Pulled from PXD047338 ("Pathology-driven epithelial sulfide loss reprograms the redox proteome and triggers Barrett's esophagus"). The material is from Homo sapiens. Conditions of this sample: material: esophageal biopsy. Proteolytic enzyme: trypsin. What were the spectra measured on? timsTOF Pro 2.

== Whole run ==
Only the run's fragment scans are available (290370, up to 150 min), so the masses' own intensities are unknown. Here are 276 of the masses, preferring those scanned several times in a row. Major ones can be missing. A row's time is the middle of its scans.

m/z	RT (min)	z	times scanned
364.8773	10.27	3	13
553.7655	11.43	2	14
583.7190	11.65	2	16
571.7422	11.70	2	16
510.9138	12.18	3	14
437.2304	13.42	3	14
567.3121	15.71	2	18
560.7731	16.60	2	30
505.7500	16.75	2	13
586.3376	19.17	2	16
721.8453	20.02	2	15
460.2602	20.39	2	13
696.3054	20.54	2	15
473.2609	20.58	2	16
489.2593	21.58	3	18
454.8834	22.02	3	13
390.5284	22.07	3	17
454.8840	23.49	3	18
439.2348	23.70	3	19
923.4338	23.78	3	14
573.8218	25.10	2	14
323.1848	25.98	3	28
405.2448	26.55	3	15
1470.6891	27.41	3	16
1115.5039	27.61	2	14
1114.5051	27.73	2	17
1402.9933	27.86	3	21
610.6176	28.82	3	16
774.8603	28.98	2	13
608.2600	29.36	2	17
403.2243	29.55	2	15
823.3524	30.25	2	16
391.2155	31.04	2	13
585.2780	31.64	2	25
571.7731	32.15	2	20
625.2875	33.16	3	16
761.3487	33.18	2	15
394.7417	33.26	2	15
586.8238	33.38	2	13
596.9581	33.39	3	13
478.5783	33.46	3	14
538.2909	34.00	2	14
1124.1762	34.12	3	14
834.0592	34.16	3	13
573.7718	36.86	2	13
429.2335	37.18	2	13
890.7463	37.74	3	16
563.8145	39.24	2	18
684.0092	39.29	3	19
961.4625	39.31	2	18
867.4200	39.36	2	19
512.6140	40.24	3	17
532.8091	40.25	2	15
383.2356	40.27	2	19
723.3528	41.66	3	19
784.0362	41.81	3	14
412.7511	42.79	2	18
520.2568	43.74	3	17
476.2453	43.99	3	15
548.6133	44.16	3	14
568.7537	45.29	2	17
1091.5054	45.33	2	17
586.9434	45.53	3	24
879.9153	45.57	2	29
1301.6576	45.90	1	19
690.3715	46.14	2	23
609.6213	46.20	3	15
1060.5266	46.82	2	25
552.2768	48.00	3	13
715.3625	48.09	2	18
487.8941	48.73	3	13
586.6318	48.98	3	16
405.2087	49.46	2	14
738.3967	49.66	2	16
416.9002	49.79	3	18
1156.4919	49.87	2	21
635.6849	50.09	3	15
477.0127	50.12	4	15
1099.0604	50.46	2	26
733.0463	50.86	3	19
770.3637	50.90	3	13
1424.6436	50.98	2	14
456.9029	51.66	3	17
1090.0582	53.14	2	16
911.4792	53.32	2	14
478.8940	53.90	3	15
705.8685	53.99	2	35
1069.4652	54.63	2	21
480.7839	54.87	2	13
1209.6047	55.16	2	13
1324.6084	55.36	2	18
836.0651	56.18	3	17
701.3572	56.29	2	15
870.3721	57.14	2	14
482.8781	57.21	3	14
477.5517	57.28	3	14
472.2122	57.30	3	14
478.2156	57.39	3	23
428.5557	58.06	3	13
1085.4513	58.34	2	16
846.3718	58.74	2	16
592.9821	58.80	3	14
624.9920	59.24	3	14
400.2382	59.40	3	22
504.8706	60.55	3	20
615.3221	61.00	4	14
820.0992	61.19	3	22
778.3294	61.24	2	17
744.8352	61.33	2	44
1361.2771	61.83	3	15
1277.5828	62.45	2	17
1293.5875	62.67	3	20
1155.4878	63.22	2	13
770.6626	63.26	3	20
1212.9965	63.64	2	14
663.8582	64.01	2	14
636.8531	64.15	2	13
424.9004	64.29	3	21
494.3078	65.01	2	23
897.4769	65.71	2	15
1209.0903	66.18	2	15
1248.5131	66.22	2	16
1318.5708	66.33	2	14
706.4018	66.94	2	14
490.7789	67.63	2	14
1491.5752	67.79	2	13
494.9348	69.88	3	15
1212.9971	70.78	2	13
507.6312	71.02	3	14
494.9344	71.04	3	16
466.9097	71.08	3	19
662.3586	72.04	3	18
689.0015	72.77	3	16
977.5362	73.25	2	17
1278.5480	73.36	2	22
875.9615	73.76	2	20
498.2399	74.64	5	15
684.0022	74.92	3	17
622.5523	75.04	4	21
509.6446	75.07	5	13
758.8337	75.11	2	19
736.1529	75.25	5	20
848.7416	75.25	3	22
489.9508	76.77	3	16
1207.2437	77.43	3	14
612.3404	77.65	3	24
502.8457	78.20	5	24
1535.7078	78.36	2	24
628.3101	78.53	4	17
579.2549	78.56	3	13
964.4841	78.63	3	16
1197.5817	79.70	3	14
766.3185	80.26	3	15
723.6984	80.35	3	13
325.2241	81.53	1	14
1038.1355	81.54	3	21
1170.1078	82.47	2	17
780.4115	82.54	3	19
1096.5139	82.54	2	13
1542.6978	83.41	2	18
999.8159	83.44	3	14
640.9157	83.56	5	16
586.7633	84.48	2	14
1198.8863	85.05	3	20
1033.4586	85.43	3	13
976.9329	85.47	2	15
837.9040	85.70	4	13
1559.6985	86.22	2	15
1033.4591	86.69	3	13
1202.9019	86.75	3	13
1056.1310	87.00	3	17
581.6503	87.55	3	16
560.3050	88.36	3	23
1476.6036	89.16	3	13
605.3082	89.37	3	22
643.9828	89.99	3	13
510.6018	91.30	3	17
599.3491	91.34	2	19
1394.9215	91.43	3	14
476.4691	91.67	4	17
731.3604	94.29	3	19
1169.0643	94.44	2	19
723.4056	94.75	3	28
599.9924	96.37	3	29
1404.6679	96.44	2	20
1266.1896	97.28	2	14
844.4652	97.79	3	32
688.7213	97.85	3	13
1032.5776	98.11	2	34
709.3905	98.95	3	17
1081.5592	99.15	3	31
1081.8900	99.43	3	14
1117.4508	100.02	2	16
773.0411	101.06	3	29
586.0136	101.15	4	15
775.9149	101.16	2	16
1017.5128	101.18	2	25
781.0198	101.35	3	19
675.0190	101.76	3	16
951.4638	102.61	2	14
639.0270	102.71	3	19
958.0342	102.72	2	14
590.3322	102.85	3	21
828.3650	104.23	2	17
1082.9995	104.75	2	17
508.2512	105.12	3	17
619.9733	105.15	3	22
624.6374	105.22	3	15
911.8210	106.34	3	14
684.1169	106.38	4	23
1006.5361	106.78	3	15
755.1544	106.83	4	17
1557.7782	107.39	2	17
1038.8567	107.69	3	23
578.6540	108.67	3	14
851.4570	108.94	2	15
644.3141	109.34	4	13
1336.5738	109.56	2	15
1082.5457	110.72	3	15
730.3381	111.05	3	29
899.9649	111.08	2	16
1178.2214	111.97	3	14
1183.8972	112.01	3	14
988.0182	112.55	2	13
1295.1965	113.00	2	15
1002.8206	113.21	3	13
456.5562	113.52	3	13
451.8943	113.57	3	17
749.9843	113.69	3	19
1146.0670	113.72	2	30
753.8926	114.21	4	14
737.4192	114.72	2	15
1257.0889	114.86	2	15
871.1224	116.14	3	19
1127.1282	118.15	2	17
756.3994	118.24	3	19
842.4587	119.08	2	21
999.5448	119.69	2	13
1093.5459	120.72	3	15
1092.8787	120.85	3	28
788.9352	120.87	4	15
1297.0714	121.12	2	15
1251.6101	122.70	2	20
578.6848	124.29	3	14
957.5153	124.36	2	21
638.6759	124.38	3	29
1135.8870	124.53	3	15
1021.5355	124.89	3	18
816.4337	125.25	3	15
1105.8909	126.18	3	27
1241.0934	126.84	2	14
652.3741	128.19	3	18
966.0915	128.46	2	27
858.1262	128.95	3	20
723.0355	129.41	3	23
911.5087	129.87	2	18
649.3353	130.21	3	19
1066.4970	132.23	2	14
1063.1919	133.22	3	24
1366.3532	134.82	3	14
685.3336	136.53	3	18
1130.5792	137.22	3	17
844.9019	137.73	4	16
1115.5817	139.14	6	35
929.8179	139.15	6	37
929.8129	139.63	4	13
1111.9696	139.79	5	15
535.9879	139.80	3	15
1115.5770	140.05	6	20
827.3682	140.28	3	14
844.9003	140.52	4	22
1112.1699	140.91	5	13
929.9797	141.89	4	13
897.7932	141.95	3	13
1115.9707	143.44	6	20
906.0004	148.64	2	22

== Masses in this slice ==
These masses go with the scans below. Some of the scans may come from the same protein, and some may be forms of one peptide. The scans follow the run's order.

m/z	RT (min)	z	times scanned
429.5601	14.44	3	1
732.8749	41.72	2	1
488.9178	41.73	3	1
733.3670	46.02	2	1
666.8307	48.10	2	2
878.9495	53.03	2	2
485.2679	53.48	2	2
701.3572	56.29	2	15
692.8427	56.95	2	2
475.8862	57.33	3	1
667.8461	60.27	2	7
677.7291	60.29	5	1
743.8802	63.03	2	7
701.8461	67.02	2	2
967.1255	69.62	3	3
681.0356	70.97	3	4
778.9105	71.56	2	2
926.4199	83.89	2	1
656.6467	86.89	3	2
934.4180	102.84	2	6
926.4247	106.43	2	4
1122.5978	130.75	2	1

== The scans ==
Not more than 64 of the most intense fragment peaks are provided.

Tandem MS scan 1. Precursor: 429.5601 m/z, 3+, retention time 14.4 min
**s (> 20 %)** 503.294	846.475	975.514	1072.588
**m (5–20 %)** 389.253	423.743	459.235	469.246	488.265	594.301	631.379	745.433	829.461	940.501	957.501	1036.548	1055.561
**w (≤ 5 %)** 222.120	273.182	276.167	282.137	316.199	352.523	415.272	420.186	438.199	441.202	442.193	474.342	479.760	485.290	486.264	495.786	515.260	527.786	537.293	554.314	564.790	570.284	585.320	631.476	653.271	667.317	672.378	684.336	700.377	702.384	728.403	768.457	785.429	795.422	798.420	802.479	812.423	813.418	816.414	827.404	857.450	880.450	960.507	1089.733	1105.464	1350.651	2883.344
Best match: VDPETNKNITR
Confidence: 0.99
Next best: none in contention
Source protein: Sciellin (SCEL, O95171)
Fragment annotation:
  276.167 y2
  316.199 y5++
  389.253 y3
  423.743 y7++
  441.202 b4
  442.193 int PETN
  479.760 y8-NH3++
  485.290 y4-H2O
  486.264 y4-NH3
  488.265 y8++
  503.294 y4
  527.786 y9-H2O++
  594.301 y10++
  631.379 y5
  684.336 int PETNKN
  728.403 y6-NH3
  745.433 y6
  829.461 y7-NH3
  846.475 y7
  957.501 y8-H2O
  975.514 y8
  1055.561 y9-NH3
  1072.588 y9

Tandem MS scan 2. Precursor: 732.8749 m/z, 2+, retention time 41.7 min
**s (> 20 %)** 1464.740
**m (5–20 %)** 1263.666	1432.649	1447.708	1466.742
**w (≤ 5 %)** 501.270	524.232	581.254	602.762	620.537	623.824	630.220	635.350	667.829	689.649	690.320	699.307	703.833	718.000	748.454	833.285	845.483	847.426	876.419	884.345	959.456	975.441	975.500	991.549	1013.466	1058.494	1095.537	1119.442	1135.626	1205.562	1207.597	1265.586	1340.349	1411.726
Best match: SNQGSKDLNNFIK
Confidence: 0.90
Next best: none in contention
Source protein: Sciellin (SCEL, O95171)
Fragment annotation:
  623.824 y11-NH3++
  635.350 y5
  699.307 b7-H2O
  991.549 y8
  1058.494 b10
  1135.626 y10
  1205.562 b11
  1263.666 y11
  1464.740 parent

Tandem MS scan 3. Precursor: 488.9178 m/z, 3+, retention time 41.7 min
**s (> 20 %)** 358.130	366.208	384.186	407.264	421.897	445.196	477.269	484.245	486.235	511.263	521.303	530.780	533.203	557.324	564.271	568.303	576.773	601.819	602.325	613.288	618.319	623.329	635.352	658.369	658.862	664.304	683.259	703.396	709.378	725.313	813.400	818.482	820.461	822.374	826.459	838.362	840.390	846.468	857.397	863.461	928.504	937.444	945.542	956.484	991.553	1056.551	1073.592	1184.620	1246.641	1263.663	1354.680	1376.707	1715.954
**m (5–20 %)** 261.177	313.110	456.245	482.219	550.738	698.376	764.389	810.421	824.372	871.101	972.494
Same neutral mass as scan 2, at another charge and at about the same time. Shared peaks include that scan's y5, y8 and y11.
Best match: SNQGSKDLNNFIK
Confidence: 0.99
Next best: none in contention
Source protein: Sciellin (SCEL, O95171)
Fragment annotation:
  313.110 b3-NH3
  366.208 y6-NH3++
  407.264 y3
  521.303 y4
  568.303 y10++
  618.319 y5-NH3
  623.329 y11-H2O++
  635.352 y5
  863.461 y7
  991.553 y8
  1246.641 y11-NH3
  1263.663 y11

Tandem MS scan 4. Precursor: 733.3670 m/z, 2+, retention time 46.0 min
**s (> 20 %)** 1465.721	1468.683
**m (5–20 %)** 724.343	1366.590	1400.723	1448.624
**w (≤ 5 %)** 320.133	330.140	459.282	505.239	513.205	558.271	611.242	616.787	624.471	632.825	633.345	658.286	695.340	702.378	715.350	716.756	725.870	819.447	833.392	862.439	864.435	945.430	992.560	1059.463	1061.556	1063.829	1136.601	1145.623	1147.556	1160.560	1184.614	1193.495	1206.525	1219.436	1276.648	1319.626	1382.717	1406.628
Compared with scan 2, this peptide measures about 0.98 Da heavier. Moved by the same mass: scan 2's b10 to 1059.463, b11 to 1206.525, y10 to 1136.601.
Best match: SNQGSKDLN(deam)NFIK
Confidence: 0.75
Next best: SNQGSKDLNN(deam)FIK (prob. 0.10)
Same sequence; the site is what is uncertain.
Source protein: Sciellin (SCEL, O95171)
Fragment annotation (best match):
  330.140 b3
  632.825 y11++
  864.435 y7
  945.430 b9
  992.560 y8
  1059.463 b10
  1061.556 y9-H2O
  1136.601 y10
  1206.525 b11
  1319.626 b12
  1465.721 parent

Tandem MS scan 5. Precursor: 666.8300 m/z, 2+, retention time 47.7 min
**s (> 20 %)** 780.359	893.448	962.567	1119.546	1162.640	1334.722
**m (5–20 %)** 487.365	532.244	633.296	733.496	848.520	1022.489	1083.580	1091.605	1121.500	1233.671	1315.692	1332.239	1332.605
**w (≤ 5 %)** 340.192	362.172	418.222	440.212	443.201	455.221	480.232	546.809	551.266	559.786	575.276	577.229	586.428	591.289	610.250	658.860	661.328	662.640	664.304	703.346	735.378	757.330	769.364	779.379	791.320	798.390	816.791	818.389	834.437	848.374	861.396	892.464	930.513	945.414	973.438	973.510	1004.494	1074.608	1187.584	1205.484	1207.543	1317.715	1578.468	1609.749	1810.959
Best match: VNPEIFTN(deam)NQR
Confidence: 0.50
Next best: VNPEIFTNNQ(deam)R (prob. 0.25); VNPEIFTNN(deam)QR (prob. 0.20)
Same sequence; the site is what is uncertain.
Source protein: Sciellin (SCEL, O95171)
Fragment annotation (best match):
  440.212 b4
  532.244 y4
  551.266 y9-H2O++
  633.296 y5
  780.359 y6
  893.448 y7
  1004.494 y8-H2O
  1022.489 y8
  1119.546 y9

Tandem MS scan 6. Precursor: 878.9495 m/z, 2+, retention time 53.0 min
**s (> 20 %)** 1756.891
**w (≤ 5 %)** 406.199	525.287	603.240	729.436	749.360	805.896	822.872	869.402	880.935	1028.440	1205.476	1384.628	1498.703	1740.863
Best match: NRTNQGNQDLENLIK
Confidence: 0.90
Next best: none in contention
Source protein: Sciellin (SCEL, O95171)
Fragment annotation:
  729.436 y6
  749.360 b13++
  805.896 b14++
  1028.440 b9
  1384.628 b12
  1756.891 parent

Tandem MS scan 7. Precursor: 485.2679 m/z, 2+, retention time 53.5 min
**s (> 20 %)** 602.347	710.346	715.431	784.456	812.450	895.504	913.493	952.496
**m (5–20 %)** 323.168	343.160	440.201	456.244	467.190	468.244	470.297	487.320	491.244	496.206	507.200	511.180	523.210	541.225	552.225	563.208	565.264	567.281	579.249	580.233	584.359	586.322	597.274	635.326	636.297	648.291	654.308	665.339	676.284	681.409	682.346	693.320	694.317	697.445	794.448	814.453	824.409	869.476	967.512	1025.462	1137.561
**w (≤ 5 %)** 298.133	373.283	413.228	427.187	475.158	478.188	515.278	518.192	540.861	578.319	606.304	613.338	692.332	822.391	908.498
Best match: GQS(-h2o)LDNLIK
Confidence: 0.90
Next best: none in contention
Source protein: Sciellin (SCEL, O95171)
Fragment annotation:
  343.160 int LDN
  373.283 y3
  456.244 int LDNL
  470.297 y4-NH3
  487.320 y4
  579.249 b6-H2O
  580.233 b6-NH3
  597.274 b6
  602.347 y5
  692.332 b7-H2O
  693.320 b7-NH3
  710.346 b7
  715.431 y6
  784.456 y7
  895.504 y8-NH3

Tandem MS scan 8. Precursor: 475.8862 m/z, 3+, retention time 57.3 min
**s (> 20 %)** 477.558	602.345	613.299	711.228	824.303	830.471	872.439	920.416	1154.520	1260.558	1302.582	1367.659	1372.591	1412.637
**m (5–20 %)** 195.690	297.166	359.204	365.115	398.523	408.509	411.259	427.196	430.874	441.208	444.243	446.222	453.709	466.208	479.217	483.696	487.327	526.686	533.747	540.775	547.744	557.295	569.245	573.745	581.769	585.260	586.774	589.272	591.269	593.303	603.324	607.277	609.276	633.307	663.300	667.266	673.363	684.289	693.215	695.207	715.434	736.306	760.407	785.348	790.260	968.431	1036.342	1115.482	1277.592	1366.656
Best match: NNQSQDLDNLIK with an aluminium ion in place of three protons (+23.958 Da) (unlocalised)
Confidence: 0.30
Next best: none in contention
Source protein: Sciellin (SCEL, O95171), if the peptide is right
Fragment annotation:
  487.327 y4
  602.345 y5
  693.215 b6-H2O
  711.228 b6
  715.434 y6
  824.303 b7
  1036.342 b9-NH3

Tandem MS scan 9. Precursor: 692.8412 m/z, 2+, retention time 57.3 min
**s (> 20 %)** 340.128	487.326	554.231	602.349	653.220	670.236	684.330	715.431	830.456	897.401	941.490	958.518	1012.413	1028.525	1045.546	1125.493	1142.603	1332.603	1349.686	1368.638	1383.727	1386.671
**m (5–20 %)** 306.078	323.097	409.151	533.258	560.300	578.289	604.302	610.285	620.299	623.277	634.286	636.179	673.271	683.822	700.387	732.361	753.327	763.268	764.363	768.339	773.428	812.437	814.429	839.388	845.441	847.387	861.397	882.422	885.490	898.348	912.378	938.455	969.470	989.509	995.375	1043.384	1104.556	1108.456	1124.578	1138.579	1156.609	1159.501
Best match: NNQ(-nh3)SQDLDNLIK
Confidence: 0.40
Next best: N(-nh3)NQSQDLDNLIK (prob. 0.20); NN(-nh3)QSQDLDNLIK (prob. 0.20)
Same sequence; the site is what is uncertain.
Source protein: Sciellin (SCEL, O95171), if the peptide is right
Fragment annotation (best match):
  323.097 b3-NH3
  340.128 b3
  409.151 b4-H2O
  487.326 y4
  602.349 y5
  653.220 b6-NH3
  670.236 b6
  683.822 parent-H2O++
  684.330 parent-NH3++
  715.431 y6
  812.437 y7-H2O
  830.456 y7
  898.348 b8
  941.490 y8-NH3
  958.518 y8
  995.375 b9-NH3
  1012.413 b9
  1028.525 y9-NH3
  1045.546 y9
  1108.456 b10-NH3
  1125.493 b10
  1138.579 y10-H2O

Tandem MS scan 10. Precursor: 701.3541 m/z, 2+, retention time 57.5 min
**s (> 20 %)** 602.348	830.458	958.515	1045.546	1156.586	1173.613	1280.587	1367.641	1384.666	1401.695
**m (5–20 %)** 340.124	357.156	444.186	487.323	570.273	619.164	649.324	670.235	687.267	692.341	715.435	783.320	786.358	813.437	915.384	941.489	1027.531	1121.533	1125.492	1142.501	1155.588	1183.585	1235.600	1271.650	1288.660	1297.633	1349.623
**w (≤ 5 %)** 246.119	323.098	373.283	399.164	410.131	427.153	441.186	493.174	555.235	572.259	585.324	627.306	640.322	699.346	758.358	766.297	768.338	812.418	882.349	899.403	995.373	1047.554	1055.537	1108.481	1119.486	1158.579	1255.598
Best match: NNQSQDLDNLIK
Confidence: 0.99
Next best: none in contention
Source protein: Sciellin (SCEL, O95171)
Fragment annotation:
  340.124 b3-NH3
  357.156 b3
  373.283 y3
  427.153 b4-NH3
  444.186 b4
  487.323 y4
  585.324 y5-NH3
  602.348 y5
  670.235 b6-NH3
  687.267 b6
  692.341 parent-H2O++
  715.435 y6
  783.320 b7-NH3
  813.437 y7-NH3
  830.458 y7
  915.384 b8
  941.489 y8-NH3
  958.515 y8
  1027.531 y9-H2O
  1045.546 y9
  1125.492 b10-NH3
  1142.501 b10
  1155.588 y10-H2O
  1156.586 y10-NH3
  1173.613 y10
  1255.598 b11
  1401.695 parent

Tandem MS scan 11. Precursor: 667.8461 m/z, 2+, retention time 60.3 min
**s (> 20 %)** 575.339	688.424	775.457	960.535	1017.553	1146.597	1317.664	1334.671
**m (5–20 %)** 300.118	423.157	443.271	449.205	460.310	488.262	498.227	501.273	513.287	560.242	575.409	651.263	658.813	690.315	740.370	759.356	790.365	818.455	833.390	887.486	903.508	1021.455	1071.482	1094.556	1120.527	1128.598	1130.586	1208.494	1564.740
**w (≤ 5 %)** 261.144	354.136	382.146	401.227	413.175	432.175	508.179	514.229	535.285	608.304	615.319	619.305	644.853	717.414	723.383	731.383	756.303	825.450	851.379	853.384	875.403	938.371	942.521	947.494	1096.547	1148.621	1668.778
Best match: STEGGQSLDSLIK
Confidence: 0.99
Next best: none in contention
Source protein: Sciellin (SCEL, O95171)
Fragment annotation:
  300.118 b3-H2O
  432.175 b5
  460.310 y4
  575.339 y5
  615.319 y12-H2O++
  688.424 y6
  775.457 y7
  903.508 y8
  942.521 y9-H2O
  960.535 y9
  1017.553 y10
  1128.598 y11-H2O
  1146.597 y11
  1334.671 parent

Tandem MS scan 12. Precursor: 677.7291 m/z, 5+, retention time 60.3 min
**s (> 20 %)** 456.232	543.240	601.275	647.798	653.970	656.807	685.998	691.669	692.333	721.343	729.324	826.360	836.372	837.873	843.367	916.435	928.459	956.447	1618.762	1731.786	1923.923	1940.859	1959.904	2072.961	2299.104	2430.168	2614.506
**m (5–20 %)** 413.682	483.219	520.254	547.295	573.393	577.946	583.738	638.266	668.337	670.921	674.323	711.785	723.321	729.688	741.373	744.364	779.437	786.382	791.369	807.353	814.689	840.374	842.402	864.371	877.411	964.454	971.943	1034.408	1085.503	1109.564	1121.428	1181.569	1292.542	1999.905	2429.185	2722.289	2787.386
Best match: NTNRDQNLENLIEVNSHVSENKN(deam)GSSNTGAK
Confidence: 0.90
Next best: none in contention
Source protein: Sciellin (SCEL, O95171)
Fragment annotation:
  413.682 b7-NH3++
  577.946 y17+++
  601.275 b5
  647.798 y13++
  653.970 y19+++
  656.807 b11++
  674.323 parent-NH3^5
  691.669 y20+++
  721.343 y8
  729.324 b6
  826.360 b7-NH3
  836.372 y9
  843.367 b7
  928.459 a8
  956.447 b8
  964.454 y10
  971.943 y19-NH3++
  1085.503 b9
  1731.786 y17
  1959.904 y19
  2072.961 y20
  2429.185 y23

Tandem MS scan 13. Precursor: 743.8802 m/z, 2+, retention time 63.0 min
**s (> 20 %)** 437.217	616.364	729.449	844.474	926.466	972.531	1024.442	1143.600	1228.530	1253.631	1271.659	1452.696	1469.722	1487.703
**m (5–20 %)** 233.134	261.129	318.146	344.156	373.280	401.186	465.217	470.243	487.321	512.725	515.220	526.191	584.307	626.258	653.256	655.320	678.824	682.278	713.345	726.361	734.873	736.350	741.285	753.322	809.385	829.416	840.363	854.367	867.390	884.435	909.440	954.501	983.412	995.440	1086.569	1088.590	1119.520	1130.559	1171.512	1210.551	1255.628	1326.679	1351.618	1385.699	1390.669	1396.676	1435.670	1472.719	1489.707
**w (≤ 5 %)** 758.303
Best match: TNQGNQDLENLIK
Confidence: 0.99
Next best: none in contention
Source protein: Sciellin (SCEL, O95171)
Fragment annotation:
  344.156 b3
  373.280 y3
  487.321 y4
  515.220 b5
  616.364 y5
  626.258 b6-NH3
  729.449 y6
  734.873 parent-H2O++
  741.285 b7-NH3
  758.303 b7
  844.474 y7
  854.367 b8-NH3
  972.531 y8
  983.412 b9-NH3
  1086.569 y9
  1143.600 y10
  1271.659 y11
  1385.699 y12

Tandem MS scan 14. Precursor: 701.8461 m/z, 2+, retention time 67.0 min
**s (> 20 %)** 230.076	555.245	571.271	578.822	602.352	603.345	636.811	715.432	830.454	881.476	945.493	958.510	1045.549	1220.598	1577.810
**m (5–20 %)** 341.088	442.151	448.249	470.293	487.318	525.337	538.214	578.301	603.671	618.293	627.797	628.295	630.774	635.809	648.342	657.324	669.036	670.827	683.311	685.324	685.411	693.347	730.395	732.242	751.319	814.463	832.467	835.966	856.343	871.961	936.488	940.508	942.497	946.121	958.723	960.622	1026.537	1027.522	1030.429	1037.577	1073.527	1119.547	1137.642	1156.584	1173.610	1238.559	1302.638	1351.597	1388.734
Relative to scan 10, the neutral mass is about 0.98 Da heavier. Shared peaks include scan 10's y4, y5, y6, y7, y8, y9 and y10.
Best match: N(deam)NQSQDLDNLIK
Confidence: 0.55
Next best: NN(deam)QSQDLDNLIK (prob. 0.45)
Same sequence; the site is what is uncertain.
Source protein: Sciellin (SCEL, O95171)
Fragment annotation (best match):
  230.076 b2
  470.293 y4-NH3
  487.318 y4
  578.301 y10-H2O++
  602.352 y5
  635.809 y11-NH3++
  715.432 y6
  830.454 y7
  940.508 y8-H2O
  958.510 y8
  1027.522 y9-H2O
  1045.549 y9
  1156.584 y10-NH3
  1173.610 y10
  1238.559 b11-H2O

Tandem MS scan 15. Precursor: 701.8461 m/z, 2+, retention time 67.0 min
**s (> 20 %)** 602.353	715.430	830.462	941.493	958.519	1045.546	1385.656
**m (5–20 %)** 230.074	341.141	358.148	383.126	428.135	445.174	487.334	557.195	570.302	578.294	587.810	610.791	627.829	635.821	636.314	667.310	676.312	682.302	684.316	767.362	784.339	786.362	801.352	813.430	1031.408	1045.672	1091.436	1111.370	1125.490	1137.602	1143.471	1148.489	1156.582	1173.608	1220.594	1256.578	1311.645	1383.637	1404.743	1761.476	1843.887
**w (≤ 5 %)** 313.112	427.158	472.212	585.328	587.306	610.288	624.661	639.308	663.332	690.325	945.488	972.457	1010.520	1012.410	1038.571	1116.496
Relative to scan 10, the neutral mass is about 0.98 Da heavier. Shared peaks include scan 10's y5, y6, y7, y8, y9 and y10. Shifted by that mass: that scan's b4 to 445.174, b10 to 1143.471, b11 to 1256.578.
Best match: NN(deam)QSQDLDNLIK
Confidence: 0.50
Next best: N(deam)NQSQDLDNLIK (prob. 0.45)
Same sequence; the site is what is uncertain.
Source protein: Sciellin (SCEL, O95171)
Fragment annotation (best match):
  230.074 b2
  427.158 b4-H2O
  428.135 b4-NH3
  445.174 b4
  578.294 y10-H2O++
  585.328 y5-NH3
  587.306 y10++
  602.353 y5
  635.821 y11-H2O++
  636.314 y11-NH3++
  715.430 y6
  801.352 b7
  813.430 y7-NH3
  830.462 y7
  941.493 y8-NH3
  958.519 y8
  1012.410 b9-H2O
  1045.546 y9
  1125.490 b10-H2O
  1143.471 b10
  1156.582 y10-NH3
  1173.608 y10
  1256.578 b11

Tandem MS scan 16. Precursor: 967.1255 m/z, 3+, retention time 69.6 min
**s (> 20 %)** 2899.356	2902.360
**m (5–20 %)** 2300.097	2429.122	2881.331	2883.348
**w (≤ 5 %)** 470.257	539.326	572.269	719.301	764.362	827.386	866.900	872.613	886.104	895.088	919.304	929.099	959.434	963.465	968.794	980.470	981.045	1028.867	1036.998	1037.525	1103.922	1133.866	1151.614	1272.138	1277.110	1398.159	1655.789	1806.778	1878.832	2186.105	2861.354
Best match: unidentified

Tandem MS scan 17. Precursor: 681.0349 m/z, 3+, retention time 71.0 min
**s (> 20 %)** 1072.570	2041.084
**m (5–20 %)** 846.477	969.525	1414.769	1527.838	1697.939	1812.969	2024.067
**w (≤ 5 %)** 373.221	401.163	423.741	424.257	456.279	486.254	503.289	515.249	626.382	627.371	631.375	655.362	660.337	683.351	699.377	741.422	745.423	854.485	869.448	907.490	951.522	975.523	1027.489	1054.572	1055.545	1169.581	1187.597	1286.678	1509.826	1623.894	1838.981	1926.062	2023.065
Against scan 1, the neutral mass is about 754.42 Da heavier. Shared peaks include that scan's y4, y6, y7, y7++, y8 and y9.
Best match: DLDGLIKVDPETNKNITR
Confidence: 0.99
Next best: none in contention
Source protein: Sciellin (SCEL, O95171)
Fragment annotation:
  373.221 y6++
  401.163 b4
  423.741 y7++
  456.279 int IKVD
  503.289 y4
  699.377 y12-NH3++
  745.423 y6
  846.477 y7
  854.485 b8
  951.522 b9-H2O
  969.525 b9
  975.523 y8
  1054.572 y9-H2O
  1055.545 y9-NH3
  1072.570 y9
  1169.581 y10-H2O
  1187.597 y10
  1286.678 y11
  1414.769 y12
  1509.826 y13-H2O
  1527.838 y13
  1623.894 y14-NH3
  1697.939 y15
  1812.969 y16
  1926.062 y17
  2041.084 parent

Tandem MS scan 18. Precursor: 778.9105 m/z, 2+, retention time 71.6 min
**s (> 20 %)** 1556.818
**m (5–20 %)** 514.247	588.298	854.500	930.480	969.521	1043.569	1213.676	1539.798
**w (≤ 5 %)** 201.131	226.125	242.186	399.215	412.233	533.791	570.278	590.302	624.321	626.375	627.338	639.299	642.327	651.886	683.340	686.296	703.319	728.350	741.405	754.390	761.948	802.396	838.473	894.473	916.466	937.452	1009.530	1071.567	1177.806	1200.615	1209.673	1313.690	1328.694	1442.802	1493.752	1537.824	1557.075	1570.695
Compared with scan 17, the neutral mass is about 484.28 Da lighter. Recurring here: that scan's b8 and b9. Shifted by that mass: scan 17's y9 to 588.298 (y5 here), y10 to 703.319 (y6 here), y11 to 802.396 (y7 here), y12 to 930.480 (y8 here), y13 to 1043.569 (y9 here).
Best match: DLDGLIKVDPETNK
Confidence: 0.99
Next best: none in contention
Source protein: Sciellin (SCEL, O95171)
Fragment annotation:
  514.247 b5
  533.791 b10++
  570.278 y5-H2O
  588.298 y5
  627.338 b6
  686.296 y6-NH3
  703.319 y6
  802.396 y7
  854.500 b8
  930.480 y8
  969.521 b9
  1043.569 y9
  1213.676 y11
  1328.694 y12
  1556.818 parent

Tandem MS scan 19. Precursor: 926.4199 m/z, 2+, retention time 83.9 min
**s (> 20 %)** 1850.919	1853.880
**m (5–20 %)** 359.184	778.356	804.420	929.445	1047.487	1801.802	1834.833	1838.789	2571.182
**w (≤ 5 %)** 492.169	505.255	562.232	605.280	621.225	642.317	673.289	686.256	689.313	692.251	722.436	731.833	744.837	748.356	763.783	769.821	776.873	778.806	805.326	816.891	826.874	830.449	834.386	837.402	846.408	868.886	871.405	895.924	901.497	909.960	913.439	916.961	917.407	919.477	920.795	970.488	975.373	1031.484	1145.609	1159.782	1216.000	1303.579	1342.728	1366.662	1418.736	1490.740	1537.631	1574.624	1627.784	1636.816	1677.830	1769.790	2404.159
Best match: M(ox)TDQEAIQDLWQW(ox)R
Confidence: 0.35
Next best: none in contention
Source protein: Nucleophosmin (NPM1, P06748), if the peptide is right
Fragment annotation:
  492.169 b4
  505.255 y3
  621.225 b5
  692.251 b6
  804.420 y5
  805.326 b7
  917.407 parent-H2O++
  1047.487 y7

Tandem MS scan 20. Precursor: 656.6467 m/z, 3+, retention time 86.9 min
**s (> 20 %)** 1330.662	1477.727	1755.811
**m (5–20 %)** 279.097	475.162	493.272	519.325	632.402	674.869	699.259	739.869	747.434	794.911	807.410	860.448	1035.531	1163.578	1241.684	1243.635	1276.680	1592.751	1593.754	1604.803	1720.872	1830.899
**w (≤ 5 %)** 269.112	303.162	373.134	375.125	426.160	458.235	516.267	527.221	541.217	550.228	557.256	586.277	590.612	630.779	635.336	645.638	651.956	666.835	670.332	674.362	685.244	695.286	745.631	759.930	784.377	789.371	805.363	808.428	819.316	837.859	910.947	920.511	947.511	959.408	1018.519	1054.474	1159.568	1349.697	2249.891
Best match: M(ox)TDQEAIQDLWQW(kyn)RK
Confidence: 0.20
Next best: M(ox)TDQEAIQDLW(kyn)QWRK (prob. 0.20)
Same sequence; the site is what is uncertain.
Source protein: Nucleophosmin (NPM1, P06748), if the peptide is right
Fragment annotation (best match):
  674.362 y10++
  807.410 y5
  910.947 y14++
  920.511 y6
  1018.519 y7-NH3
  1035.531 y7
  1163.578 y8
  1276.680 y9
  1604.803 y12

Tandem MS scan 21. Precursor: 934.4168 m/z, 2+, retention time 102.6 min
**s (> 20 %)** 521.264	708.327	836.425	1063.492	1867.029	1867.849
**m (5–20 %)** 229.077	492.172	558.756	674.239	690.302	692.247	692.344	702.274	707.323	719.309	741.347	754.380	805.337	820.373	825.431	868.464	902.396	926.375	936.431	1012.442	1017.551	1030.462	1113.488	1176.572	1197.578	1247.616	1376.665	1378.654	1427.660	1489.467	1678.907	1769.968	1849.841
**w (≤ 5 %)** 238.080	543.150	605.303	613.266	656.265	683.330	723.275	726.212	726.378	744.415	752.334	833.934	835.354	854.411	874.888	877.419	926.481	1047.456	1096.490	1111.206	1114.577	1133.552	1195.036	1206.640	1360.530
Best match: M(ox)TDQEAIQDLWQW(diox)R
Confidence: 0.30
Next best: M(ox)TDQEAIQDLW(diox)QWR (prob. 0.10)
Same sequence; the site is what is uncertain.
Source protein: Nucleophosmin (NPM1, P06748), if the peptide is right
Fragment annotation (best match):
  492.172 b4
  674.239 b6-H2O
  690.302 y4-NH3
  692.247 b6
  707.323 y4
  805.337 b7
  1063.492 y7
  1176.572 y8
  1247.616 y9
  1376.665 y10

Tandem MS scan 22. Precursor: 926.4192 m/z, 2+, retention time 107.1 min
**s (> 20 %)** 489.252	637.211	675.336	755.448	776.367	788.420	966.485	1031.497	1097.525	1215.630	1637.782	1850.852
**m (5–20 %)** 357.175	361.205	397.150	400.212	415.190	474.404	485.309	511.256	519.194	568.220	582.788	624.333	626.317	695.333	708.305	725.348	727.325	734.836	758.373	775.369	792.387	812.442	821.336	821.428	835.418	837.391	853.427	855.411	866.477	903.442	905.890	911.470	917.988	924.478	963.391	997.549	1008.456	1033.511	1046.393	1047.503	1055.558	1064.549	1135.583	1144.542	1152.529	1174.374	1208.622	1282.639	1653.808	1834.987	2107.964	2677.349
Best match: M(diox)TDQEAIQDLWQWR
Confidence: 0.80
Next best: none in contention
Source protein: Nucleophosmin (NPM1, P06748), if the peptide is right
Fragment annotation:
  357.175 int IQD
  361.205 y2
  489.252 y3
  637.211 b5
  675.336 y4
  788.420 y5
  821.336 b7
  903.442 y6
  1031.497 y7
  1046.393 b9-H2O
  1215.630 y9

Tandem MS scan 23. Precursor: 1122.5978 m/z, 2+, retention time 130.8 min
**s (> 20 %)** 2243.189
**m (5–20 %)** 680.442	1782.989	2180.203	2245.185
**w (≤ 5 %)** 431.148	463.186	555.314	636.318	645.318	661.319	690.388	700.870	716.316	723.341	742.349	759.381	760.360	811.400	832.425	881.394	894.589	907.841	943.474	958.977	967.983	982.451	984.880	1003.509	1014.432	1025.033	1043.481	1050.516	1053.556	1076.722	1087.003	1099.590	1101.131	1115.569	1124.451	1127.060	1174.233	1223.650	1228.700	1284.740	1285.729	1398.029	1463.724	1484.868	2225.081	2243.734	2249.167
Best match: M(ox)SVQ(deam)PTVSLGGFEITPPVVLR
Confidence: 0.80
Next best: none in contention
Source protein: Nucleophosmin (NPM1, P06748), if the peptide is right
Fragment annotation:
  463.186 b4
  680.442 y6
  742.349 b7-H2O
  760.360 b7
  894.589 y8
  1284.740 y12
  1463.724 b14
  1484.868 y14

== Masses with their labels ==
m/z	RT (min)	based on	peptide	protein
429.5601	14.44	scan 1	VDPETNKNITR	SCEL
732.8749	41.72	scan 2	SNQGSKDLNNFIK	SCEL
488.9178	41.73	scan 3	SNQGSKDLNNFIK	SCEL
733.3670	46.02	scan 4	SNQGSKDLN(deam)NFIK (site uncertain)	SCEL
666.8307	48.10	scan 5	VNPEIFTN(deam)NQR (site uncertain)	SCEL
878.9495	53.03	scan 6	NRTNQGNQDLENLIK	SCEL
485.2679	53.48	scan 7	GQS(-h2o)LDNLIK	SCEL
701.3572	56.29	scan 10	NNQSQDLDNLIK	SCEL
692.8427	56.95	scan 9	NNQ(-nh3)SQDLDNLIK (only a guess)	SCEL, if the peptide is right
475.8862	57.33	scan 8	NNQSQDLDNLIK and an aluminium ion in place of three protons (+23.958 Da), position not fixed by the fragments (only a guess)	SCEL, if the peptide is right
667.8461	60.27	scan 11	STEGGQSLDSLIK	SCEL
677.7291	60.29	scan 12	NTNRDQNLENLIEVNSHVSENKN(deam)GSSNTGAK	SCEL
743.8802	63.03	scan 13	TNQGNQDLENLIK	SCEL
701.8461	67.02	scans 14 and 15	N(deam)NQSQDLDNLIK (site uncertain)	SCEL
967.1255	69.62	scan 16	not assigned	-
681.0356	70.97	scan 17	DLDGLIKVDPETNKNITR	SCEL
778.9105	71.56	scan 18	DLDGLIKVDPETNK	SCEL
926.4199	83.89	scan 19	M(ox)TDQEAIQDLWQW(ox)R (only a guess)	NPM1, if the peptide is right
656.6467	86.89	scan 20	M(ox)TDQEAIQDLWQW(kyn)RK (only a guess)	NPM1, if the peptide is right
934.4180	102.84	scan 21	M(ox)TDQEAIQDLWQW(diox)R (only a guess)	NPM1, if the peptide is right
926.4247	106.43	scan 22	M(diox)TDQEAIQDLWQWR (uncertain)	NPM1, if the peptide is right
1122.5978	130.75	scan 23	M(ox)SVQ(deam)PTVSLGGFEITPPVVLR (uncertain)	NPM1, if the peptide is right

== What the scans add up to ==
- Scans 1, 2, 3, 4, 5, 6, 7, 10, 11, 12, 13, 14, 15, 17 and 18: 11 peptides of Sciellin (SCEL, O95171). These scans cover residues 369-395, 403-415, 423-435, 441-455, 494-504, 521-532 and 540-570 of its 688 residues. Scans 8 and 9 may belong here too.